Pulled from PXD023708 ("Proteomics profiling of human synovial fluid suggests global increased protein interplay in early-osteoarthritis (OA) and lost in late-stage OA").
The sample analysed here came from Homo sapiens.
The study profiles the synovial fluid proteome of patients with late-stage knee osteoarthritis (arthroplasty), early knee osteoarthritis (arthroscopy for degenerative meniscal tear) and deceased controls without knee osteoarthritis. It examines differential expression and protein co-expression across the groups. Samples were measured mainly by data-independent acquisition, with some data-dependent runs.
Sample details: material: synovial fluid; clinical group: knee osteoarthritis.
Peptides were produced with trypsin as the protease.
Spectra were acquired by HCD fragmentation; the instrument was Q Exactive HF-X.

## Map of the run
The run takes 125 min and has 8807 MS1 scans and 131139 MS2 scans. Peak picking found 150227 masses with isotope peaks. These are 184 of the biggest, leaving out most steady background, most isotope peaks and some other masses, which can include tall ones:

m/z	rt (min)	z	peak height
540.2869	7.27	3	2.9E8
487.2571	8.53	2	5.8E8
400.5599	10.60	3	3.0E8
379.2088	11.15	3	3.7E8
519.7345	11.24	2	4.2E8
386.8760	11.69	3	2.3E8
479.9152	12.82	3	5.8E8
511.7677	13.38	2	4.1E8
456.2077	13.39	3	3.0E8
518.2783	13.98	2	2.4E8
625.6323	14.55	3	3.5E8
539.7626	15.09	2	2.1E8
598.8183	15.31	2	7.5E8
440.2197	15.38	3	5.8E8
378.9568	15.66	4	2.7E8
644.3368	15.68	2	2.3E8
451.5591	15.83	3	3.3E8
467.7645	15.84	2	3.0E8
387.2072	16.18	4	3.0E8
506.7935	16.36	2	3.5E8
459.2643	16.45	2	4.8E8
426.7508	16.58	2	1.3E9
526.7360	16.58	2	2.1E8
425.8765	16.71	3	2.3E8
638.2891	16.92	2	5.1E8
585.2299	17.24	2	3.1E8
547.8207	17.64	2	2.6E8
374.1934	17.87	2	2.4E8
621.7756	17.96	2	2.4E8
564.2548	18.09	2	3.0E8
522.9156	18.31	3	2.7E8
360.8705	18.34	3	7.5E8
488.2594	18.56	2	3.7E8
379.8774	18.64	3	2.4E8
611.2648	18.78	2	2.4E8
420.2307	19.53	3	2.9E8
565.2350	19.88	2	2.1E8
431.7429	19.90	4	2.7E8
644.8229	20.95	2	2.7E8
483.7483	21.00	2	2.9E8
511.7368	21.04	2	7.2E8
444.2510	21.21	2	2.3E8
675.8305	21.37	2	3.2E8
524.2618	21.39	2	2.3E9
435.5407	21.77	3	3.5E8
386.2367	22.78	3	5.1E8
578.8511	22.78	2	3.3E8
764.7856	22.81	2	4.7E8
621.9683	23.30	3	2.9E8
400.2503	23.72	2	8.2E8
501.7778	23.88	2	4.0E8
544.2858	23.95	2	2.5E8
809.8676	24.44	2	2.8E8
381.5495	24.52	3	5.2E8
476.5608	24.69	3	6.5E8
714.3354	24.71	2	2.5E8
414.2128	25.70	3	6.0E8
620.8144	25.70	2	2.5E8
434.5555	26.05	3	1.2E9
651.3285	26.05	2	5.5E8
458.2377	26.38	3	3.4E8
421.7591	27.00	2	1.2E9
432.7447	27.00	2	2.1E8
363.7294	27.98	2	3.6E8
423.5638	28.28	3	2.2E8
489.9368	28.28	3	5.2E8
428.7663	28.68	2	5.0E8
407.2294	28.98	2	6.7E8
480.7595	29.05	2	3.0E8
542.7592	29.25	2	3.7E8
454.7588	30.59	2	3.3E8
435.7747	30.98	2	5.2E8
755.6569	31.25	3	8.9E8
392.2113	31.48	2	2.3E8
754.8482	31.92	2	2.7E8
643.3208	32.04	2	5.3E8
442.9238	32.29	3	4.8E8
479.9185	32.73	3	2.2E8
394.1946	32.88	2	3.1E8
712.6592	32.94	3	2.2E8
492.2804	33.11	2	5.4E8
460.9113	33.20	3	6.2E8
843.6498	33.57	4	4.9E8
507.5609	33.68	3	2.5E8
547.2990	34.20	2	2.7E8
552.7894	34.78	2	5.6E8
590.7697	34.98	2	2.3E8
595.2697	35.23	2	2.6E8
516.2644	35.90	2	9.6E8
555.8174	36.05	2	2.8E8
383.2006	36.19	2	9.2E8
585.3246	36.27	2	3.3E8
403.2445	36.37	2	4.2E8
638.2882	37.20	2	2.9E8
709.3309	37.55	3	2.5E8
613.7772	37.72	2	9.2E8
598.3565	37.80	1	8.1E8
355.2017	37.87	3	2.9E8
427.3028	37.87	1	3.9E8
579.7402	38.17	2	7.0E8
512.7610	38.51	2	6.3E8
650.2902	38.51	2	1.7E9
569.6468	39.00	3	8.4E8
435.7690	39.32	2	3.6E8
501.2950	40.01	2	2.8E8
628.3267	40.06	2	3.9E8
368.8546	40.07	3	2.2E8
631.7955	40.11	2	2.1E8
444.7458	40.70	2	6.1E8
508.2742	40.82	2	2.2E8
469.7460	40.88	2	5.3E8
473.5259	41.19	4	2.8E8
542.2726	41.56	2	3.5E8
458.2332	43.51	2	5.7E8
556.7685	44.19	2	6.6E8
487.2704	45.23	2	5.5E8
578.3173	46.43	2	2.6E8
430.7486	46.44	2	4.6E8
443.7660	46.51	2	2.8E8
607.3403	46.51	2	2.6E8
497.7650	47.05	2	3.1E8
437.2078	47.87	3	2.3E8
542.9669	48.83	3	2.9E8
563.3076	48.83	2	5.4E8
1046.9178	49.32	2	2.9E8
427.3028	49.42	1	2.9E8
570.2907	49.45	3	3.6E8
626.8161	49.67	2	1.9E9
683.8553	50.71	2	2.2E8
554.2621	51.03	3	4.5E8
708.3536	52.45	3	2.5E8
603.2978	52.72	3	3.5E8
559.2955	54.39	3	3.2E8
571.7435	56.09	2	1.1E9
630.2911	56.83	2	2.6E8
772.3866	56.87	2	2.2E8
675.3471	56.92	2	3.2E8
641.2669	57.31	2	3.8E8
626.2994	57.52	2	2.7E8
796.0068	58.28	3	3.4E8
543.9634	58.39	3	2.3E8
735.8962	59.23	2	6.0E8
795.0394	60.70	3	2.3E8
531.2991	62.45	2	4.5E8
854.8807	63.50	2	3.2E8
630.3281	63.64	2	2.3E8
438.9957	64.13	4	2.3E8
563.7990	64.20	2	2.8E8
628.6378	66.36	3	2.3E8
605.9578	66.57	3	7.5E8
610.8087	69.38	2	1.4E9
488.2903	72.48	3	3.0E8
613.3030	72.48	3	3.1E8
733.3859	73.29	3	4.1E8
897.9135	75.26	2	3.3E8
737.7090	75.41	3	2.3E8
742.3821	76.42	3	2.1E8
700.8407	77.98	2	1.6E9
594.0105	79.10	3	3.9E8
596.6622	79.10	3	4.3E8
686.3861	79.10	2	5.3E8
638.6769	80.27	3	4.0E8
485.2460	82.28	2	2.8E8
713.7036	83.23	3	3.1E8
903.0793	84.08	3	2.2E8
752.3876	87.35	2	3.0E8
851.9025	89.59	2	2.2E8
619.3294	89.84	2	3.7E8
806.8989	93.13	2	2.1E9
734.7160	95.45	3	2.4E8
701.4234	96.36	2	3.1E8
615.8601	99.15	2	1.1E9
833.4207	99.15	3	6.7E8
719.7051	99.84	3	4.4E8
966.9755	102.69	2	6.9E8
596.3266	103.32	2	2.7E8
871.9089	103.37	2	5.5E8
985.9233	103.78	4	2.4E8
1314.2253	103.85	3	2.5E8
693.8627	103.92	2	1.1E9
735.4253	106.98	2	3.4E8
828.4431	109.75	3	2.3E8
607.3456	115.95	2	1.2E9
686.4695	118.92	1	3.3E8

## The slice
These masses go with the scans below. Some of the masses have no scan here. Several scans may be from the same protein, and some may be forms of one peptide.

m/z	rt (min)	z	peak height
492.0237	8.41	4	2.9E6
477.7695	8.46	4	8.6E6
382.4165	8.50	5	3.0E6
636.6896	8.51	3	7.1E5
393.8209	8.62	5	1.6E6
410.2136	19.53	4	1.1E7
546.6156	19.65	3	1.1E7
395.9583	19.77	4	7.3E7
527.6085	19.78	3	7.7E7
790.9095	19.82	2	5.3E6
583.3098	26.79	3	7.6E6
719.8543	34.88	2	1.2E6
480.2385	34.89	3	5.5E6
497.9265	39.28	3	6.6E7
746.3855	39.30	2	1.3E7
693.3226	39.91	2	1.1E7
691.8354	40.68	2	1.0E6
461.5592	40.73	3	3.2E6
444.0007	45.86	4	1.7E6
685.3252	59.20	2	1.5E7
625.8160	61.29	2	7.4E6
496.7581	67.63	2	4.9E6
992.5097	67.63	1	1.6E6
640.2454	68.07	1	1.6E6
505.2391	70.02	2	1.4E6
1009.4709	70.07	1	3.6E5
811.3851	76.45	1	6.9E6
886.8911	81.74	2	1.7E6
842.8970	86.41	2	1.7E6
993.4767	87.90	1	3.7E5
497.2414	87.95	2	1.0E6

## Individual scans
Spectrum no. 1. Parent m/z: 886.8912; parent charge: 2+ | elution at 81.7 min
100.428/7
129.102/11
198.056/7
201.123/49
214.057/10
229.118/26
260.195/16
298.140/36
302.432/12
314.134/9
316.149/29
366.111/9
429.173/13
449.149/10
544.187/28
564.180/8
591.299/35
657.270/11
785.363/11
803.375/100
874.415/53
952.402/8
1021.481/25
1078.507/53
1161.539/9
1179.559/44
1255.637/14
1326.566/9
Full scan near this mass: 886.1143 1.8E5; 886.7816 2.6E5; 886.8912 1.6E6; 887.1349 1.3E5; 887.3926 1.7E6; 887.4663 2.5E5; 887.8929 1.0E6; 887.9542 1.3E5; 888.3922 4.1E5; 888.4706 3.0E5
Leading candidate: DISMM[+15.9949]TGFAPDTDDLK [fairly high]
Marked peaks: y1-H2O+ (129.10); a2+ (201.12); b2+ (229.12); y2+ (260.20); b3-H2O+ (298.14); int. PDT (314.13); b3+ (316.15); int. SMM[+15.9949] (366.11); b4-H2O+ (429.17); int. PDTDD (544.19); y5+ (591.30); int. PDTDDL (657.27); y7-H2O+ (785.36); y7+ (803.38); y8+ (874.42); b9-H2O+ (952.40); y9+ (1021.48); y10+ (1078.51); y11-H2O+ (1161.54); y11+ (1179.56); y12+ (1326.57)

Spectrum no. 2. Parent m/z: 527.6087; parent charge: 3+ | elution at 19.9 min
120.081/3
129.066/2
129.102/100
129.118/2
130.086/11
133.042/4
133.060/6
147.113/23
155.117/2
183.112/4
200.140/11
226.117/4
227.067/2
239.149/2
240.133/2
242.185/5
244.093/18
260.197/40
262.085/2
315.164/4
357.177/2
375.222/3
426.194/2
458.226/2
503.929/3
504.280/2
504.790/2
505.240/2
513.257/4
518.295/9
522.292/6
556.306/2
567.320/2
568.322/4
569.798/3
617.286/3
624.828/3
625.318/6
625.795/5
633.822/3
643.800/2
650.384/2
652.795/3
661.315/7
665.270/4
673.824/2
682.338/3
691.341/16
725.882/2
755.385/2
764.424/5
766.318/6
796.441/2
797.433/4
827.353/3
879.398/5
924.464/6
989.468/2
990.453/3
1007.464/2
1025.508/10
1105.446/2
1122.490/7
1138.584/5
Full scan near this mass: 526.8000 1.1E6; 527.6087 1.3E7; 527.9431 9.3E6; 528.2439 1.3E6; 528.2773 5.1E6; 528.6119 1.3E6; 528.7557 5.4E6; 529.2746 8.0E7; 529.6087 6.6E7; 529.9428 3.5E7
Leading candidate: AKDQLTC[+57.0215]NKFDLK [high]
Marked peaks: immonium F (120.08); y1-H2O+ (129.10); y1-NH3+ (130.09); immonium C(cam) (133.04); y1+ (147.11); b2-NH3+ (183.11); b2+ (200.14); y2-H2O+ (242.19); int. DQ (244.09); y2+ (260.20); int. TC[+57.0215] (262.09); b3+ (315.16); int. DQL (357.18); y3+ (375.22); b4-NH3+ (426.19); int. DQLT (458.23); y12+++ (503.93); y4-H2O+ (504.28); int. NKFD (505.24); y8++ (513.26); y4+ (522.29); b5+ (556.31); y9++ (569.80); y10-H2O++ (624.83); y10-NH3++ (625.32); y10++ (633.82); y5+ (650.38); b11-NH3++ (652.80); b11++ (661.32); y11-H2O++ (682.34); y11++ (691.34); y12++ (755.39); y6+ (764.42); y7+ (924.46); y8+ (1025.51); y9+ (1138.58)

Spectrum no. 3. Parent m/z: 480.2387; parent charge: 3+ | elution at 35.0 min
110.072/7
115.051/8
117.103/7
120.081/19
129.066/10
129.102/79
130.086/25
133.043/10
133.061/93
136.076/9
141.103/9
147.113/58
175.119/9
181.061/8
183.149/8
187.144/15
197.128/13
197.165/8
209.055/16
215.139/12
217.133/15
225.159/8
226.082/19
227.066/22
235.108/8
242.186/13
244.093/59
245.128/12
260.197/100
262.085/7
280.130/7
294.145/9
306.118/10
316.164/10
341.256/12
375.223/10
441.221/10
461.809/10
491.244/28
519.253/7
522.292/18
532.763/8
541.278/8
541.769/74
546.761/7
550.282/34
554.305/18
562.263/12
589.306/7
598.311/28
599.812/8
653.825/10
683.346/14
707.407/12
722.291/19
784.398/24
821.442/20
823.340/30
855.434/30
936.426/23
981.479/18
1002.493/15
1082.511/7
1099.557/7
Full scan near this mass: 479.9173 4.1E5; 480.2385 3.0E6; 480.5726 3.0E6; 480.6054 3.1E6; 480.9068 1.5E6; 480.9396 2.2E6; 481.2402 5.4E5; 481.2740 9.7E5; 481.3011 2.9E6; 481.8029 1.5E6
Relative to scan 2, this peptide measures about 142.11 Da lighter. Shared peaks include scan 2's y1+, y2+, y3+ and y4+.
Leading candidate: DQLTC[+57.0215]NK[+57.0215]FDLK [fairly high]
Marked peaks: immonium F (120.08); y1-H2O+ (129.10); y1-NH3+ (130.09); immonium C(cam) (133.04); y1+ (147.11); int. LT-CO (187.14); int. LT-H2O (197.13); int. LT (215.14); b2-H2O+ (226.08); b2-NH3+ (227.07); y2-H2O+ (242.19); b2+ (244.09); y2+ (260.20); int. TC[+57.0215] (262.09); y3+ (375.22); y7++ (491.24); y4+ (522.29); y8-H2O++ (532.76); y8++ (541.77); int. NK[+57.0215]FD (562.26); y9-H2O++ (589.31); y9++ (598.31); y10-NH3++ (653.83); y5+ (707.41); y7+ (981.48)

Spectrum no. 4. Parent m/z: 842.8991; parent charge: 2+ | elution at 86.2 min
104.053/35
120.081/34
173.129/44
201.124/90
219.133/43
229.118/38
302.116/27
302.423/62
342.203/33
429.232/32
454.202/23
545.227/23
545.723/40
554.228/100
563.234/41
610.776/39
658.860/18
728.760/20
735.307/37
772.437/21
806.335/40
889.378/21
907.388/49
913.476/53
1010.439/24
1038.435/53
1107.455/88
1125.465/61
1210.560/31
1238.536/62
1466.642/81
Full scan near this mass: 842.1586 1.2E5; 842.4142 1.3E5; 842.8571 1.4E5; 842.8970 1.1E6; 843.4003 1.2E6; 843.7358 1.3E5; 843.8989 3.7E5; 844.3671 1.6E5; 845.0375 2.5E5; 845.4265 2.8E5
Leading candidate: YRGDQDATMSILDIS [high]
Marked peaks: immonium M (104.05); y2-H2O+ (201.12); y2+ (219.13); int. LD (229.12); int. ILD (342.20); y4-H2O+ (429.23); b8++ (454.20); b10-H2O++ (554.23); b10++ (563.23); b11-H2O++ (610.78); b6+ (735.31); b7+ (806.34); b8-H2O+ (889.38); b8+ (907.39); a9+ (1010.44); b9+ (1038.44); b10-H2O+ (1107.46); b10+ (1125.47); b11+ (1238.54); b13+ (1466.64)

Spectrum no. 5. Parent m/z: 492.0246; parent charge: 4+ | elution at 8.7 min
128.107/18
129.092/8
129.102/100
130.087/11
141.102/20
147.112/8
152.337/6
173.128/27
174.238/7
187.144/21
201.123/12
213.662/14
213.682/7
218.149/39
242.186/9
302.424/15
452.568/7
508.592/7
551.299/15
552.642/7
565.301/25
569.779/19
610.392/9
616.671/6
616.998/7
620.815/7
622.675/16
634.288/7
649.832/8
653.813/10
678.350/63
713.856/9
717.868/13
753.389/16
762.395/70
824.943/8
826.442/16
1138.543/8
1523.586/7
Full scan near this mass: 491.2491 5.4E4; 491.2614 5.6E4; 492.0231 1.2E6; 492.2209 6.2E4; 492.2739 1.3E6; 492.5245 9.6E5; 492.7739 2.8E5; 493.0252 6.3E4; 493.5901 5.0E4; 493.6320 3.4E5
Leading candidate: VTIKPAPETEK[+57.0215]RPQDAK [low]; alternatively VTIKPAPETE[+57.0215]KRPQDAK [very low]; alternatively VTIKPAPETEKRPQD[+57.0215]AK [very low]
Positional isomers that this scan does not fully resolve.
Marked peaks (top candidate): y1-H2O+ (129.10); y1-NH3+ (130.09); y1+ (147.11); a2+ (173.13); b2+ (201.12); y2+ (218.15); int. IK (242.19); y11+++ (452.57); y13+++ (508.59); y14+++ (551.30); y9++ (565.30); b6+ (610.39); y10-H2O++ (620.82); y16+++ (622.68); y11++ (678.35); y12++ (713.86); y13-H2O++ (753.39); y13++ (762.40); y14++ (826.44)

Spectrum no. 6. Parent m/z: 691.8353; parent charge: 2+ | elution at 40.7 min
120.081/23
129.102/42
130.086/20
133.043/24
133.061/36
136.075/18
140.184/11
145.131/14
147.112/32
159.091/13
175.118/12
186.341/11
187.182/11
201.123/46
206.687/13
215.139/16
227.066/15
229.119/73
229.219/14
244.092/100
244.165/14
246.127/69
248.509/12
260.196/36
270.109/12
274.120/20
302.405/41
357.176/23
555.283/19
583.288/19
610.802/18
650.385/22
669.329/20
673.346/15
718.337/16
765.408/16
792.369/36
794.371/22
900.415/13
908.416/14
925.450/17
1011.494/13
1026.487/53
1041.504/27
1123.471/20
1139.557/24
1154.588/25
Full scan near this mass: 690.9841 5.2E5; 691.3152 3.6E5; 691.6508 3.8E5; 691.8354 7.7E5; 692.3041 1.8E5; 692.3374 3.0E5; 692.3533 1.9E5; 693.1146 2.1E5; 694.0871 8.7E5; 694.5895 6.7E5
Against scan 3, the neutral mass is about 56.04 Da lighter. The peaks in common include scan 3's b2+, y1+ and y2+. Shifted by that mass: that scan's y7+ to 925.45.
Leading candidate: DQLTC[+57.0215]N[+0.9840]KFDLK [high]
Marked peaks: immonium F (120.08); y1-H2O+ (129.10); y1-NH3+ (130.09); immonium C(cam) (133.04); y1+ (147.11); b2-NH3+ (227.07); b2+ (244.09); y2+ (260.20); b3+ (357.18); y5+ (650.39); y6+ (765.41); y7-NH3+ (908.42); y7+ (925.45); y8+ (1026.49); b9+ (1123.47)

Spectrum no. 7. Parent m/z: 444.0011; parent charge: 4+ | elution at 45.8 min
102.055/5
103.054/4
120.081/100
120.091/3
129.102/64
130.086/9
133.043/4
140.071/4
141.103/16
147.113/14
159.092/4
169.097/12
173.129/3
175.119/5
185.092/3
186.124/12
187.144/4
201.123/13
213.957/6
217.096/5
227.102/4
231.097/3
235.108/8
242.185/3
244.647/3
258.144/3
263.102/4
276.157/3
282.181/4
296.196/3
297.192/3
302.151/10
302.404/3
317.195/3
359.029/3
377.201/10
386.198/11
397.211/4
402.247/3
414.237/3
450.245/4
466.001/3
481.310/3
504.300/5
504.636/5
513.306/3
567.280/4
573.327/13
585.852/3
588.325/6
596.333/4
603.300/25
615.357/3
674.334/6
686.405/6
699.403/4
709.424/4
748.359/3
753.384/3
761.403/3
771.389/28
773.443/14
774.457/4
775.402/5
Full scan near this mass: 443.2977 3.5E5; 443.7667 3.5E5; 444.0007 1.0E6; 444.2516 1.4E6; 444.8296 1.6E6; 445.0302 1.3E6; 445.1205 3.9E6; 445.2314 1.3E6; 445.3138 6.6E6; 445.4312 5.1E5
Leading candidate: FDLK[+57.0215]VTIKPAPETEK [low]; alternatively FDLKVTIK[+57.0215]PAPETEK [very low]
Positional isomers that this scan does not fully resolve.
Marked peaks (top candidate): immonium E (102.06); immonium F (120.08); y1-H2O+ (129.10); y1-NH3+ (130.09); int. PA-CO (141.10); y1+ (147.11); int. PA (169.10); int. VT-CO (173.13); int. VT (201.12); int. PE (227.10); int. ET (231.10); a2+ (235.11); int. IK (242.19); y2-H2O+ (258.14); b2+ (263.10); y2+ (276.16); int. KPA (297.19); y5++ (302.15); y3+ (377.20); y7++ (386.20); int. DLK[+57.0215] (414.24); y8++ (450.25); y13+++ (504.30); y13+++ iso1 (504.64); int. DLK[+57.0215]V (513.31); b10++ (585.85); y5+ (603.30); y6+ (674.33); y12++ (699.40); y7-H2O+ (753.38); y7+ (771.39)

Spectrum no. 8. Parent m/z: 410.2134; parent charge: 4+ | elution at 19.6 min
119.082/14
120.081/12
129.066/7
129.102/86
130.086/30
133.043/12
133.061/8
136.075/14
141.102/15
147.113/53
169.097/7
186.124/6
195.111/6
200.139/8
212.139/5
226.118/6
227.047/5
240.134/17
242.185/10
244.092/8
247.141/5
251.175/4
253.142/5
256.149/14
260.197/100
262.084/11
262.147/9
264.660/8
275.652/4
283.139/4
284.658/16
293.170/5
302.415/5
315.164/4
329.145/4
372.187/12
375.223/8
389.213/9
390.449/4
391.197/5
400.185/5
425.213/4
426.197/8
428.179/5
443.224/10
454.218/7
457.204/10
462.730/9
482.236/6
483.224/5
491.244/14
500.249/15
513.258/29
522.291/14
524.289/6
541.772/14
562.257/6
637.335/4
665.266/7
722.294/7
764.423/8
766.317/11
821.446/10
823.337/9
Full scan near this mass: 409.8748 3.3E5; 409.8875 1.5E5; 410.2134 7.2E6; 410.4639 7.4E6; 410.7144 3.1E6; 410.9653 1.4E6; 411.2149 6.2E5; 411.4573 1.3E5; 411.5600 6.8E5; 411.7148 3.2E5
Leading candidate: AKDQLTC[+57.0215]NK[+57.0215]FDLK [low]; alternatively [+57.0215]-AKDQLTC[+57.0215]NKFDLK [very low]; alternatively AK[+57.0215]DQLTC[+57.0215]NKFDLK [very low]
Positional isomers that this scan does not fully resolve.
Marked peaks (top candidate): immonium F (120.08); y1-H2O+ (129.10); y1-NH3+ (130.09); immonium C(cam) (133.04); y1+ (147.11); b2+ (200.14); y2-H2O+ (242.19); y2+ (260.20); b3+ (315.16); int. KDQ (372.19); y3+ (375.22); b4-H2O+ (425.21); b4-NH3+ (426.20); b4+ (443.22); y7-H2O++ (482.24); y7++ (491.24); y4+ (522.29); y8++ (541.77); int. NK[+57.0215]FD (562.26); y6+ (821.45)

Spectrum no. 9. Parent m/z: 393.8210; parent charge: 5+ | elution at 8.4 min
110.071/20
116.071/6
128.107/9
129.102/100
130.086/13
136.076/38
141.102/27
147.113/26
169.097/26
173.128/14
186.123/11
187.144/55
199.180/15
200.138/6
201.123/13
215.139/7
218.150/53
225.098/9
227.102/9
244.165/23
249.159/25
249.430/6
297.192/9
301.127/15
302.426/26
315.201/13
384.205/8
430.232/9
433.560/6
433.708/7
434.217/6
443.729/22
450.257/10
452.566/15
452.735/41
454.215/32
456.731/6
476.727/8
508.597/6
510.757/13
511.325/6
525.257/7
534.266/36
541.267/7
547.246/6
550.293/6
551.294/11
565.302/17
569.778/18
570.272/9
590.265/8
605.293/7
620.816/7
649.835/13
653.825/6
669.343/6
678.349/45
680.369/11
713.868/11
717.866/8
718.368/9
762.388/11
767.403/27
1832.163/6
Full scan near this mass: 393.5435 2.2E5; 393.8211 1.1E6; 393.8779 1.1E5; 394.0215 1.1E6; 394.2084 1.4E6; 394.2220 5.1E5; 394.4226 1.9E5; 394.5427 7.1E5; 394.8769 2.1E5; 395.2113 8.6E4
Leading candidate: VTIKPAPETEK[+57.0215]RPQDAK [medium]
Marked peaks: y1-H2O+ (129.10); y1-NH3+ (130.09); y1+ (147.11); a2+ (173.13); y2-H2O+ (200.14); b2+ (201.12); y2+ (218.15); int. KPA (297.19); y7++ (450.26); y11+++ (452.57); y13+++ (508.60); y5-NH3+ (541.27); y14+++ (551.29); y9++ (565.30); y10-H2O++ (620.82); y11-H2O++ (669.34); y11++ (678.35); y12++ (713.87); y13++ (762.39)

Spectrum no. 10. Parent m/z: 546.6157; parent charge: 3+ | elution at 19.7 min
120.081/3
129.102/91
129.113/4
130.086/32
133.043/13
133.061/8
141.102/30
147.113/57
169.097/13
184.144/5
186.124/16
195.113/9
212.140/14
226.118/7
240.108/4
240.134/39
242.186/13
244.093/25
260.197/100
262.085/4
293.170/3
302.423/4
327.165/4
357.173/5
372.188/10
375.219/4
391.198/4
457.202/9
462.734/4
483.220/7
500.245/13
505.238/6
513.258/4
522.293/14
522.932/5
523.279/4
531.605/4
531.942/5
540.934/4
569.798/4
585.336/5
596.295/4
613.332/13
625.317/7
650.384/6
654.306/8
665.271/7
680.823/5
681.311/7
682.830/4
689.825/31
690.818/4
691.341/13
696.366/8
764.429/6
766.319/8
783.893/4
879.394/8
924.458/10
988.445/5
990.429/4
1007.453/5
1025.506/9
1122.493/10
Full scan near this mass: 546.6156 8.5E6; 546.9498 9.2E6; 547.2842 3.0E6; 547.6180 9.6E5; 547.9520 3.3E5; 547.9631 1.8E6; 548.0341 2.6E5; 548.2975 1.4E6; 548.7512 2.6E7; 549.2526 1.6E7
Against scan 2, this peptide measures about 57.02 Da heavier. Shared peaks include that scan's y4+, y5+, y6+, y7+, y8+, y8++, y9++ and y11++. Shifted by that mass, divided by the ion's charge: scan 2's b3+ to 372.19, b5+ to 613.33, b11++ to 689.83, y12++ to 783.89, y12+++ to 522.93.
Leading candidate: AK[+57.0215]DQLTC[+57.0215]NKFDLK [medium]; alternatively [+57.0215]-AKDQLTC[+57.0215]NKFDLK [very low]
Positional isomers that this scan does not fully resolve.
Marked peaks (top candidate): b2-H2O++ (120.08); y1-H2O+ (129.10); y1-NH3+ (130.09); immonium C(cam) (133.04); y1+ (147.11); b2-NH3+ (240.13); y2-H2O+ (242.19); int. DQ (244.09); y2+ (260.20); int. TC[+57.0215] (262.09); b3+ (372.19); y3+ (375.22); int. KFD (391.20); y7++ (462.73); b4-NH3+ (483.22); b4+ (500.25); int. NKFD (505.24); y8++ (513.26); y4+ (522.29); y12+++ (522.93); parent-NH3+++ (540.93); y9++ (569.80); a5+ (585.34); b5-NH3+ (596.30); b5+ (613.33); y10-NH3++ (625.32); y5+ (650.38); b11-H2O++ (680.82); b11-NH3++ (681.31); y11-NH3++ (682.83); b11++ (689.83); y11++ (691.34); b6-H2O+ (696.37); y6+ (764.43); y12++ (783.89); y7+ (924.46); b8+ (988.45); y8+ (1025.51)

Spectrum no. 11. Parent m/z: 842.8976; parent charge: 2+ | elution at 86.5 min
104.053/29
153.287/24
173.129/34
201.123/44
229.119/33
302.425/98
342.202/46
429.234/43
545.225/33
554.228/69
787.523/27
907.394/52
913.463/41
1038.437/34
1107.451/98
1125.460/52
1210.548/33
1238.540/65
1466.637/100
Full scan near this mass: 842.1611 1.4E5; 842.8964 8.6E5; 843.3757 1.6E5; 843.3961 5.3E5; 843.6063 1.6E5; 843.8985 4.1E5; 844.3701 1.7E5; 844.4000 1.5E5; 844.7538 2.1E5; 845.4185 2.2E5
Same precursor as scan 4 and at about the same time. Recurring here: scan 4's b8+, b9+, b10+, b11+ and b13+.
Leading candidate: YRGDQDATMSILDIS [fairly high]
Marked peaks: immonium M (104.05); y2-H2O+ (201.12); int. LD (229.12); int. ILD (342.20); y4-H2O+ (429.23); b10-H2O++ (554.23); b8+ (907.39); b9+ (1038.44); b10-H2O+ (1107.45); b10+ (1125.46); a11+ (1210.55); b11+ (1238.54); b13+ (1466.64)

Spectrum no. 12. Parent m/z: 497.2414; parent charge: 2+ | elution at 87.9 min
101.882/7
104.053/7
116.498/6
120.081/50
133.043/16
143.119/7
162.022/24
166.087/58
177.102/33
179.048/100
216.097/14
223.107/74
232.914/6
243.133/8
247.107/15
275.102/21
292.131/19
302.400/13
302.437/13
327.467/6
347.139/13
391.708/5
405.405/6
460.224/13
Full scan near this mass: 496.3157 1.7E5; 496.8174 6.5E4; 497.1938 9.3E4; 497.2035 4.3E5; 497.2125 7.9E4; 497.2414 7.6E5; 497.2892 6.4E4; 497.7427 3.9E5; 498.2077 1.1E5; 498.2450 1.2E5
Leading candidate: NTMILEIC[+57.0215] [high]
Marked peaks: immonium M (104.05); immonium C(cam) (133.04); y1+ (179.05); b2+ (216.10); y2+ (292.13); b3+ (347.14); b4+ (460.22)

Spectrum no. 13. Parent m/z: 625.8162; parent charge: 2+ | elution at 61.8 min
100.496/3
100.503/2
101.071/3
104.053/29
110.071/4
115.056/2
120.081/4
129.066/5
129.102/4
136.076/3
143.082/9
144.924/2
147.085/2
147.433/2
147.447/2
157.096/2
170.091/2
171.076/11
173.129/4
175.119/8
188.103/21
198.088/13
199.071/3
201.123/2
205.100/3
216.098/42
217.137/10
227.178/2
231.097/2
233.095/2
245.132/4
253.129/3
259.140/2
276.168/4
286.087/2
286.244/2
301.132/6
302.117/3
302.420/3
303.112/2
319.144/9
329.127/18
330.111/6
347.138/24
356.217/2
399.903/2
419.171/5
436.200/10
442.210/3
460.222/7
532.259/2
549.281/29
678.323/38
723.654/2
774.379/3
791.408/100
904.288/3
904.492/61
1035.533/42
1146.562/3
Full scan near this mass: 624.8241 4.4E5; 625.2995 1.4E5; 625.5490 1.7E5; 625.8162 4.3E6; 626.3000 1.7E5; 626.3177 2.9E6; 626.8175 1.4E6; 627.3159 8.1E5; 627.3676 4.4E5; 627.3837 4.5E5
Against scan 12, the neutral mass is about 257.15 Da heavier. Shared peaks include scan 12's b2+, b3+ and b4+. Moved by the same mass: that scan's y1+ to 436.20 (y3+ here), y2+ to 549.28 (y4+ here).
Leading candidate: NTMILEIC[+57.0215]TR [high]
Marked peaks: immonium M (104.05); y1+ (175.12); a2+ (188.10); b2-H2O+ (198.09); b2-NH3+ (199.07); int. TM-CO (205.10); b2+ (216.10); int. MI-CO (217.14); int. TM (233.10); int. MI (245.13); y2-NH3+ (259.14); y2+ (276.17); a3+ (319.14); b3-H2O+ (329.13); b3-NH3+ (330.11); b3+ (347.14); int. ILE (356.22); y3-NH3+ (419.17); y3+ (436.20); b4-H2O+ (442.21); b4+ (460.22); y4-NH3+ (532.26); y4+ (549.28); y5+ (678.32); y6-NH3+ (774.38); y6+ (791.41); y7+ (904.49); y8+ (1035.53)

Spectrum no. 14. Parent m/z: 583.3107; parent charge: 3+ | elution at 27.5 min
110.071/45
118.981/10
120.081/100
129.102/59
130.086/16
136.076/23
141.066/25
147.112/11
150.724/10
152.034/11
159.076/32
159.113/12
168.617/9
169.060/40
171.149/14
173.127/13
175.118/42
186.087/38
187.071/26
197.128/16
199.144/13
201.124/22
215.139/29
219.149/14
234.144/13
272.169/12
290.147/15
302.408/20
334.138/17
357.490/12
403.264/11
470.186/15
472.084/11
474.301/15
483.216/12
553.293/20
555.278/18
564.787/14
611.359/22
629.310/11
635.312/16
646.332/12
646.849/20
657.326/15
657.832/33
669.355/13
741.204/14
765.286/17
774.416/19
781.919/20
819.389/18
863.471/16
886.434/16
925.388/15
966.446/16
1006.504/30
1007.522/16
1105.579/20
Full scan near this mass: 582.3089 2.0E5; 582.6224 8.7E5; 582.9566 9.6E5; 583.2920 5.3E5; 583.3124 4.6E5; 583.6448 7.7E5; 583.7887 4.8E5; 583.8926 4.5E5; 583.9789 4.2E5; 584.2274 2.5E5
Leading candidate: GQGTLSVVTMYHAK[+57.0215]AK [medium]
Marked peaks: immonium H (110.07); y1-H2O+ (129.10); y1-NH3+ (130.09); immonium Y (136.08); y1+ (147.11); b2-NH3+ (169.06); b2+ (186.09); y2-NH3+ (201.12); y3+ (403.26); y4+ (474.30); y9++ (553.29); y5+ (611.36); y11++ (646.33); y6+ (774.42); y14++ (781.92); y8+ (1006.50); y9+ (1105.58)

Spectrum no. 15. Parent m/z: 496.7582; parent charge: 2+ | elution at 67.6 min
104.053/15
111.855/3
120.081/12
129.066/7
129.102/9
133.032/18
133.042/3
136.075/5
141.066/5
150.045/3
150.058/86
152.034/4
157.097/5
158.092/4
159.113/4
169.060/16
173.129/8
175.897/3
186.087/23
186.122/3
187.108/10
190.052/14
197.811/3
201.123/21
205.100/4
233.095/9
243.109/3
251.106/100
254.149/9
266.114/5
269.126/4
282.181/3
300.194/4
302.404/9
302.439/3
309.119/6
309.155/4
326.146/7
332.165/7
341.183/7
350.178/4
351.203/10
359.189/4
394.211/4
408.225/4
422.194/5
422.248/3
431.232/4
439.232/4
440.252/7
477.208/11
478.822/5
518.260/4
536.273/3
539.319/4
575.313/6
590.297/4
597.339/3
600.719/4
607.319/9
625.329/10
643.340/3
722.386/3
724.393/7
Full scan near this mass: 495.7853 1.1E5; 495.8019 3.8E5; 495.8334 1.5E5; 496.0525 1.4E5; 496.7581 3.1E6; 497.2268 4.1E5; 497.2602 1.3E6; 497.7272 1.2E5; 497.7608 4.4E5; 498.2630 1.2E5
Leading candidate: GQGTLSVVTM [high]
Marked peaks: immonium M (104.05); y1+ (150.06); a2+ (158.09); int. SV-CO (159.11); b2-NH3+ (169.06); int. LS-CO (173.13); b2+ (186.09); int. SV (187.11); int. LS (201.12); y2-H2O+ (233.10); b3+ (243.11); y2+ (251.11); int. LSV-H2O (282.18); int. LSV (300.19); b4-H2O+ (326.15); y3-H2O+ (332.17); y3+ (350.18); int. GTLS (359.19); y4-H2O+ (431.23); b5-H2O+ (439.23); y5-H2O+ (518.26); y5+ (536.27); b7-H2O+ (625.33); b7+ (643.34); b8-H2O+ (724.39)

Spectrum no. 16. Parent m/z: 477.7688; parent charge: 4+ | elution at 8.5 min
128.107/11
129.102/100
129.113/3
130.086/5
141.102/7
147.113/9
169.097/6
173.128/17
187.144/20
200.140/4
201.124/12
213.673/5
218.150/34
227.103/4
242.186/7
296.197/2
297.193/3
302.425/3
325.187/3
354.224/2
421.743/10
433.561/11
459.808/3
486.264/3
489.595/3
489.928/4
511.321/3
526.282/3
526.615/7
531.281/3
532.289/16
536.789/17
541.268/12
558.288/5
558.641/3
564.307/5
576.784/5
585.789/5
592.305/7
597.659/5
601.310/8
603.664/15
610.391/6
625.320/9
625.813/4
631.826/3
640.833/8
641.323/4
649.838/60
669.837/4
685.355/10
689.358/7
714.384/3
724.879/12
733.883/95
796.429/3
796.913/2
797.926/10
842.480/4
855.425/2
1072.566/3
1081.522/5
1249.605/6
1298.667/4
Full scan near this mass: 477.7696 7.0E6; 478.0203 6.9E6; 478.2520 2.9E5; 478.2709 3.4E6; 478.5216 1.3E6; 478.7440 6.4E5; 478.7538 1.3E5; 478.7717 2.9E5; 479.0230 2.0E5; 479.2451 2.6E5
Leading candidate: VTIKPAPETEKRPQDAK [high]
Marked peaks: y1-H2O+ (129.10); immonium R (129.11); y1-NH3+ (130.09); int. PA-CO (141.10); y1+ (147.11); int. PA (169.10); a2+ (173.13); y2-H2O+ (200.14); b2+ (201.12); y2+ (218.15); int. PE (227.10); int. IK (242.19); b3-H2O+ (296.20); int. KPA (297.19); b7++ (354.22); y7++ (421.74); y11+++ (433.56); y8++ (486.26); y13+++ (489.60); y13+++ iso1 (489.93); y14+++ (532.29); y9++ (536.79); y5-NH3+ (541.27); y5+ (558.29); b15+++ (564.31); y10-H2O++ (592.31); y10++ (601.31); y16+++ (603.66); b6+ (610.39); y11-H2O++ (640.83); y11-NH3++ (641.32); y11++ (649.84); y12++ (685.36); y6+ (714.38); y13-H2O++ (724.88); y13++ (733.88); y14++ (797.93); y7+ (842.48); y9+ (1072.57); y11+ (1298.67)

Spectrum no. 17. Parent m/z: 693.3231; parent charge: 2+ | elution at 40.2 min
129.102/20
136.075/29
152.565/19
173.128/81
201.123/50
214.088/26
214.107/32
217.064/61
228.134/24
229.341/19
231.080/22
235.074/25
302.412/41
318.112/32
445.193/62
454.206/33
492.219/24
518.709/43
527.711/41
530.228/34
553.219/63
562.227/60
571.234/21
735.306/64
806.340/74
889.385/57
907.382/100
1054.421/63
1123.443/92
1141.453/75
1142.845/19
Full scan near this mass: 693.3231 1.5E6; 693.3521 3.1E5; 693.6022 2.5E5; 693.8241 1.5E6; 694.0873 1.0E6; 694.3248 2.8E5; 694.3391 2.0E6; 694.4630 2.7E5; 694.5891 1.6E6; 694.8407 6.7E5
Relative to scan 4, the neutral mass is about 299.15 Da lighter. Shared peaks include scan 4's b6+, b7+, b8+ and b8++.
Leading candidate: YRGDQDATM[+15.9949]SIL [high]
Marked peaks: immonium Y (136.08); int. SI-CO (173.13); int. SI (201.12); int. M[+15.9949]S-H2O (217.06); int. M[+15.9949]S (235.07); b8-H2O++ (445.19); b8++ (454.21); b4+ (492.22); b9-H2O++ (518.71); b9++ (527.71); b10-H2O++ (562.23); b10++ (571.23); b6+ (735.31); b7+ (806.34); b8-H2O+ (889.39); b8+ (907.38); b9+ (1054.42); b10-H2O+ (1123.44); b10+ (1141.45)

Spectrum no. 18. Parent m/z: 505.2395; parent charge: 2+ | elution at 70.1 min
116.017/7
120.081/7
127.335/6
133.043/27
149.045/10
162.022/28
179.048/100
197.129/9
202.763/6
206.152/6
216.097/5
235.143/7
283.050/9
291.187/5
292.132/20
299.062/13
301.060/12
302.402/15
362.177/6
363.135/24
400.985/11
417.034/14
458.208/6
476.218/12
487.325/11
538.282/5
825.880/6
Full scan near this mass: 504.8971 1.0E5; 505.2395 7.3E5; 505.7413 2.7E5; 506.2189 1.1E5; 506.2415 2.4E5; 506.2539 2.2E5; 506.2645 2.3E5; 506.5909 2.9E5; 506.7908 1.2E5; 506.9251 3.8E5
Relative to scan 12, the neutral mass is about 16.00 Da heavier. The peaks in common include that scan's b2+, y1+ and y2+. Shifted by that mass: scan 12's b3+ to 363.14, b4+ to 476.22.
Leading candidate: NTM[+15.9949]ILEIC[+57.0215] [high]
Marked peaks: immonium C(cam) (133.04); y1+ (179.05); b2+ (216.10); y2+ (292.13); int. TM[+15.9949]I (362.18); b3+ (363.14); b4-H2O+ (458.21); b4+ (476.22)

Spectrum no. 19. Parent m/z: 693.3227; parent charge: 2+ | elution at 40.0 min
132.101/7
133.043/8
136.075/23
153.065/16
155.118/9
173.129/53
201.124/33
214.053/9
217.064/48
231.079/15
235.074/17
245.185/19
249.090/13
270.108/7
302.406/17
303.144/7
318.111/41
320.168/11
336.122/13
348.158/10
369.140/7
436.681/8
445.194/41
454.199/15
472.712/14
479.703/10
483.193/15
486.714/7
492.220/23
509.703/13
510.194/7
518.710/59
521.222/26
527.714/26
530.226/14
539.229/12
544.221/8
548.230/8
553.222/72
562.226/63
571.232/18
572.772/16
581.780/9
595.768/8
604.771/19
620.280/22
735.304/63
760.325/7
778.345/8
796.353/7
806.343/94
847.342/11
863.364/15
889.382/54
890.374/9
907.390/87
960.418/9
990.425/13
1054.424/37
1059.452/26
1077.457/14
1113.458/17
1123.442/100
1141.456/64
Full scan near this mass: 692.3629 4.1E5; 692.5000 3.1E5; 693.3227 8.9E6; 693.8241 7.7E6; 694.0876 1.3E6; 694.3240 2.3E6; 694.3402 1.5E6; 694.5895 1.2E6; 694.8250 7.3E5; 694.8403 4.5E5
Same precursor as scan 17 and at about the same time. The peaks in common include that scan's b6+, b7+, b8+, b8++, b9+, b9++, b10+ and b10++.
Leading candidate: YRGDQDATM[+15.9949]SIL [high]
Marked peaks: y1+ (132.10); immonium Y (136.08); int. SI-CO (173.13); int. SI (201.12); int. M[+15.9949]S-H2O (217.06); int. TM[+15.9949]-H2O (231.08); int. M[+15.9949]S (235.07); y2+ (245.19); int. TM[+15.9949] (249.09); b2-NH3+ (303.14); int. TM[+15.9949]S-H2O (318.11); b2+ (320.17); int. TM[+15.9949]S (336.12); int. M[+15.9949]SI (348.16); b8-H2O++ (445.19); b8++ (454.20); b4+ (492.22); b9-H2O++ (518.71); b9++ (527.71); b10-H2O++ (562.23); b10++ (571.23); b5+ (620.28); b6+ (735.30); a7+ (778.35); b7+ (806.34); b8-H2O+ (889.38); b8+ (907.39); b9-CH4SO+ (990.43); b9+ (1054.42); b10-CH4SO+ (1077.46); a10+ (1113.46); b10-H2O+ (1123.44); b10+ (1141.46)

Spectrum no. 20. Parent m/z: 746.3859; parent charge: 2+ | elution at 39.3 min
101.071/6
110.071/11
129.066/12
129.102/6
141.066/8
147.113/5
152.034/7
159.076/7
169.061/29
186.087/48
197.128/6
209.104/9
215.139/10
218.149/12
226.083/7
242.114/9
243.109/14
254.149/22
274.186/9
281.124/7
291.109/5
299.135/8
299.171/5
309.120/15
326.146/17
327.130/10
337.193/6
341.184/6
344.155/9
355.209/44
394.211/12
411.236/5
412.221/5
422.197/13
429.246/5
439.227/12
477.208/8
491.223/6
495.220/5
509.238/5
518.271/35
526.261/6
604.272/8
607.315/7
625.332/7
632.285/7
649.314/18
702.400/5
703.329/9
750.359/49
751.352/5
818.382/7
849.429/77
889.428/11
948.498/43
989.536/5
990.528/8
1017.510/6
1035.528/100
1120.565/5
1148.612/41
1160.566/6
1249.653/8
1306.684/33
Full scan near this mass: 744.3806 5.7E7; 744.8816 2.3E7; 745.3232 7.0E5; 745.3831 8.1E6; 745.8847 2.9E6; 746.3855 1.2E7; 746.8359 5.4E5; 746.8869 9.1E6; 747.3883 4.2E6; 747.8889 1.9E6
Relative to scan 15, the neutral mass is about 499.26 Da heavier. The peaks in common include scan 15's b2+ and b3+. Shifted by that mass: scan 15's y1+ to 649.31 (y5+ here), y2+ to 750.36 (y6+ here), y3+ to 849.43 (y7+ here), y5+ to 1035.53 (y9+ here).
Leading candidate: GQGTLSVVTMYHAK [high]
Marked peaks: immonium Q (101.07); immonium H (110.07); y1-H2O+ (129.10); int. GT-H2O (141.07); y1+ (147.11); int. GT (159.08); b2-NH3+ (169.06); b2+ (186.09); int. TL-H2O (197.13); int. HA (209.10); int. TL (215.14); y2+ (218.15); b3-NH3+ (226.08); b3+ (243.11); b4-H2O+ (326.15); b4-NH3+ (327.13); b4+ (344.16); y3+ (355.21); b5-H2O+ (439.23); y4+ (518.27); b6-H2O+ (526.26); y11++ (625.33); y5-NH3+ (632.29); y5+ (649.31); y6+ (750.36); y7+ (849.43); y8+ (948.50); y9-H2O+ (1017.51); y9+ (1035.53); y10+ (1148.61); y11+ (1249.65); y12+ (1306.68)

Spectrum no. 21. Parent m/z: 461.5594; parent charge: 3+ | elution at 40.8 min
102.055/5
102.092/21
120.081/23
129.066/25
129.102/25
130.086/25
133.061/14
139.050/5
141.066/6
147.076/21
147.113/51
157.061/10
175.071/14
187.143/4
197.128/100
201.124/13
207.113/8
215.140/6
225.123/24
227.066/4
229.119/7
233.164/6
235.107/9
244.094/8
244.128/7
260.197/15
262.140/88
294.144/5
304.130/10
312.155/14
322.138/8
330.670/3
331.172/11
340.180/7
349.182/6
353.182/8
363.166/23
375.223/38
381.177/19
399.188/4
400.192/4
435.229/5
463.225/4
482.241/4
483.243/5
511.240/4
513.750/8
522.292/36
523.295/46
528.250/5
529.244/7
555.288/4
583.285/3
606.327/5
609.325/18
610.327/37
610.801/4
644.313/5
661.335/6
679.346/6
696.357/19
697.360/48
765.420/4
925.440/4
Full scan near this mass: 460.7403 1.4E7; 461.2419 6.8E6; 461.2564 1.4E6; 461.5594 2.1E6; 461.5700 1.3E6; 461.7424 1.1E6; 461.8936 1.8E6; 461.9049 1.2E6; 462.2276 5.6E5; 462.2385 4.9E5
Same neutral mass as scan 6, in a different charge state and at about the same time. Recurring here: that scan's b2+, y1+, y2+, y6+ and y7+.
Leading candidate: DQLTC[+57.0215]N[+0.9840]KFDLK [fairly high]
Marked peaks: immonium F (120.08); y1-H2O+ (129.10); y1-NH3+ (130.09); y1+ (147.11); b2-NH3+ (227.07); b2+ (244.09); y2+ (260.20); y3+ (375.22); y7++ (463.23); y8++ (513.75); y4+ (522.29); y6+ (765.42); y7+ (925.44)

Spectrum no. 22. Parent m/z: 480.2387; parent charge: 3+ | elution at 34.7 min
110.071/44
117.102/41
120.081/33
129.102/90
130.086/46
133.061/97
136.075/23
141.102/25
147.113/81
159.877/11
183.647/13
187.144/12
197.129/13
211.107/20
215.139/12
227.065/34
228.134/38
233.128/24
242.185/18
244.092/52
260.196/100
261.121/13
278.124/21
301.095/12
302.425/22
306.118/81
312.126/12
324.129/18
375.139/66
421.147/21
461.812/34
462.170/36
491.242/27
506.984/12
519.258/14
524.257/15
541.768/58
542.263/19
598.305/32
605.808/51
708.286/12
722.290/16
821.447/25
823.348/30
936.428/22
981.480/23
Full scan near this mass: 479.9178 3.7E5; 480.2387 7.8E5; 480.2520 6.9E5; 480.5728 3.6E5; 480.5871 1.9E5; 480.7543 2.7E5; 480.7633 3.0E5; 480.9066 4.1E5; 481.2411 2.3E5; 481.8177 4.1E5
The same precursor as scan 3 and at about the same time. The peaks in common include scan 3's b2+, y1+, y2+, y7+, y7++, y8++ and y9++.
Leading candidate: DQLTC[+57.0215]NK[+57.0215]FDLK [medium]; alternatively DQLTC[+57.0215]NKFD[+57.0215]LK [very low]
Positional isomers that this scan does not fully resolve.
Marked peaks (top candidate): immonium F (120.08); y1-H2O+ (129.10); y1-NH3+ (130.09); y1+ (147.11); b2-NH3+ (227.07); y2-H2O+ (242.19); b2+ (244.09); y2+ (260.20); y7++ (491.24); y8++ (541.77); y9++ (598.31); y6+ (821.45); y7+ (981.48)

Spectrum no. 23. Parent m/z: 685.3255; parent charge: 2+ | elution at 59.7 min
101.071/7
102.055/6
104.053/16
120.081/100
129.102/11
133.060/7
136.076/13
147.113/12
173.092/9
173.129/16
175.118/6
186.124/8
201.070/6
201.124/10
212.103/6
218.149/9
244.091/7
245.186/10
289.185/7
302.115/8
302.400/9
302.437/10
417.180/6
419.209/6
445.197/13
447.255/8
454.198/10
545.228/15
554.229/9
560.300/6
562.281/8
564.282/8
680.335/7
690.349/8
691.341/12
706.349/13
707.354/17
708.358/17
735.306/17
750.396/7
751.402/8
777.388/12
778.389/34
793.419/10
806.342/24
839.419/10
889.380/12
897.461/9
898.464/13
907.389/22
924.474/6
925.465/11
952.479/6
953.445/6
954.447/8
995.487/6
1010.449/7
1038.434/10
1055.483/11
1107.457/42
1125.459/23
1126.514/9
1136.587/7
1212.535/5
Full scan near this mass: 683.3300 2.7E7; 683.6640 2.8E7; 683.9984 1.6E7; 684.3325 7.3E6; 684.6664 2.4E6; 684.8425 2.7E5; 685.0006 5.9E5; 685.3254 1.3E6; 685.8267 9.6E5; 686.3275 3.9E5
Against scan 19, the neutral mass is about 15.99 Da lighter. Shared peaks include scan 19's b6+, b7+, b8+, b8++ and y2+. Moved by the same mass: scan 19's b9+ to 1038.43, b10+ to 1125.46.
Leading candidate: YRGDQDATMSIL [fairly high]
Marked peaks: immonium Q (101.07); immonium M (104.05); immonium Y (136.08); y2+ (245.19); b8-H2O++ (445.20); b8++ (454.20); b10-H2O++ (554.23); b6+ (735.31); b7+ (806.34); b8-H2O+ (889.38); b8+ (907.39); b9+ (1038.43); b10-H2O+ (1107.46); b10+ (1125.46)

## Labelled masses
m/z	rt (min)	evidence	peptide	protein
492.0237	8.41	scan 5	VTIKPAPETEK[+57.0215]RPQDAK (uncertain)	C3, if the peptide is right
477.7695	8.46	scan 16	VTIKPAPETEKRPQDAK	C3
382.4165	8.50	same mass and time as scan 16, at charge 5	VTIKPAPETEKRPQDAK	C3
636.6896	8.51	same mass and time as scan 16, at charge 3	VTIKPAPETEKRPQDAK	C3
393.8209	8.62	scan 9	VTIKPAPETEK[+57.0215]RPQDAK (uncertain)	C3, if the peptide is right
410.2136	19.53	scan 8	AKDQLTC[+57.0215]NK[+57.0215]FDLK (only a guess)	C3, if the peptide is right
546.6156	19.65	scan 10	AK[+57.0215]DQLTC[+57.0215]NKFDLK (site uncertain)	C3
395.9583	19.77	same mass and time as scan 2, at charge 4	AKDQLTC[+57.0215]NKFDLK	C3
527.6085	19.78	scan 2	AKDQLTC[+57.0215]NKFDLK	C3
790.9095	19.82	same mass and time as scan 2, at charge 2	AKDQLTC[+57.0215]NKFDLK	C3
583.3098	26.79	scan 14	GQGTLSVVTMYHAK[+57.0215]AK (uncertain)	C3, if the peptide is right
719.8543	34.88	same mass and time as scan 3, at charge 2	DQLTC[+57.0215]NK[+57.0215]FDLK	C3
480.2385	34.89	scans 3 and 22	DQLTC[+57.0215]NK[+57.0215]FDLK	C3
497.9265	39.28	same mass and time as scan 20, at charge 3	GQGTLSVVTMYHAK	C3
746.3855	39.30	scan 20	GQGTLSVVTMYHAK	C3
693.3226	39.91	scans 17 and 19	YRGDQDATM[+15.9949]SIL	C3
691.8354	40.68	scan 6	DQLTC[+57.0215]N[+0.9840]KFDLK	C3
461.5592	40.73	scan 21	DQLTC[+57.0215]N[+0.9840]KFDLK	C3
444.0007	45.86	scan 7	FDLK[+57.0215]VTIKPAPETEK (uncertain)	C3, if the peptide is right
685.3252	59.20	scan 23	YRGDQDATMSIL	C3
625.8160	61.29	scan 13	NTMILEIC[+57.0215]TR	C3
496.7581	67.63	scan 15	GQGTLSVVTM	C3
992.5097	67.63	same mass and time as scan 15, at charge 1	GQGTLSVVTM	C3
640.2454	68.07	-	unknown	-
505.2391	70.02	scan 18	NTM[+15.9949]ILEIC[+57.0215]	C3
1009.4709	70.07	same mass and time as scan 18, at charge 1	NTM[+15.9949]ILEIC[+57.0215]	C3
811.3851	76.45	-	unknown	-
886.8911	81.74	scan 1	DISMM[+15.9949]TGFAPDTDDLK	C3
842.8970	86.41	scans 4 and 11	YRGDQDATMSILDIS	C3
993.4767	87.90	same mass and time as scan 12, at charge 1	NTMILEIC[+57.0215]	C3
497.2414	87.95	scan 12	NTMILEIC[+57.0215]	C3

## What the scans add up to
- Scans 1, 2, 3, 4, 6, 10, 11, 12, 13, 15, 16, 17, 18, 19, 20, 21 and 23: 10 peptides of Complement C3 (C3, P01024). These scans cover residues 1338-1419 of its 1663 residues. Scans 5, 7, 8, 9, 14 and 22 may belong here too.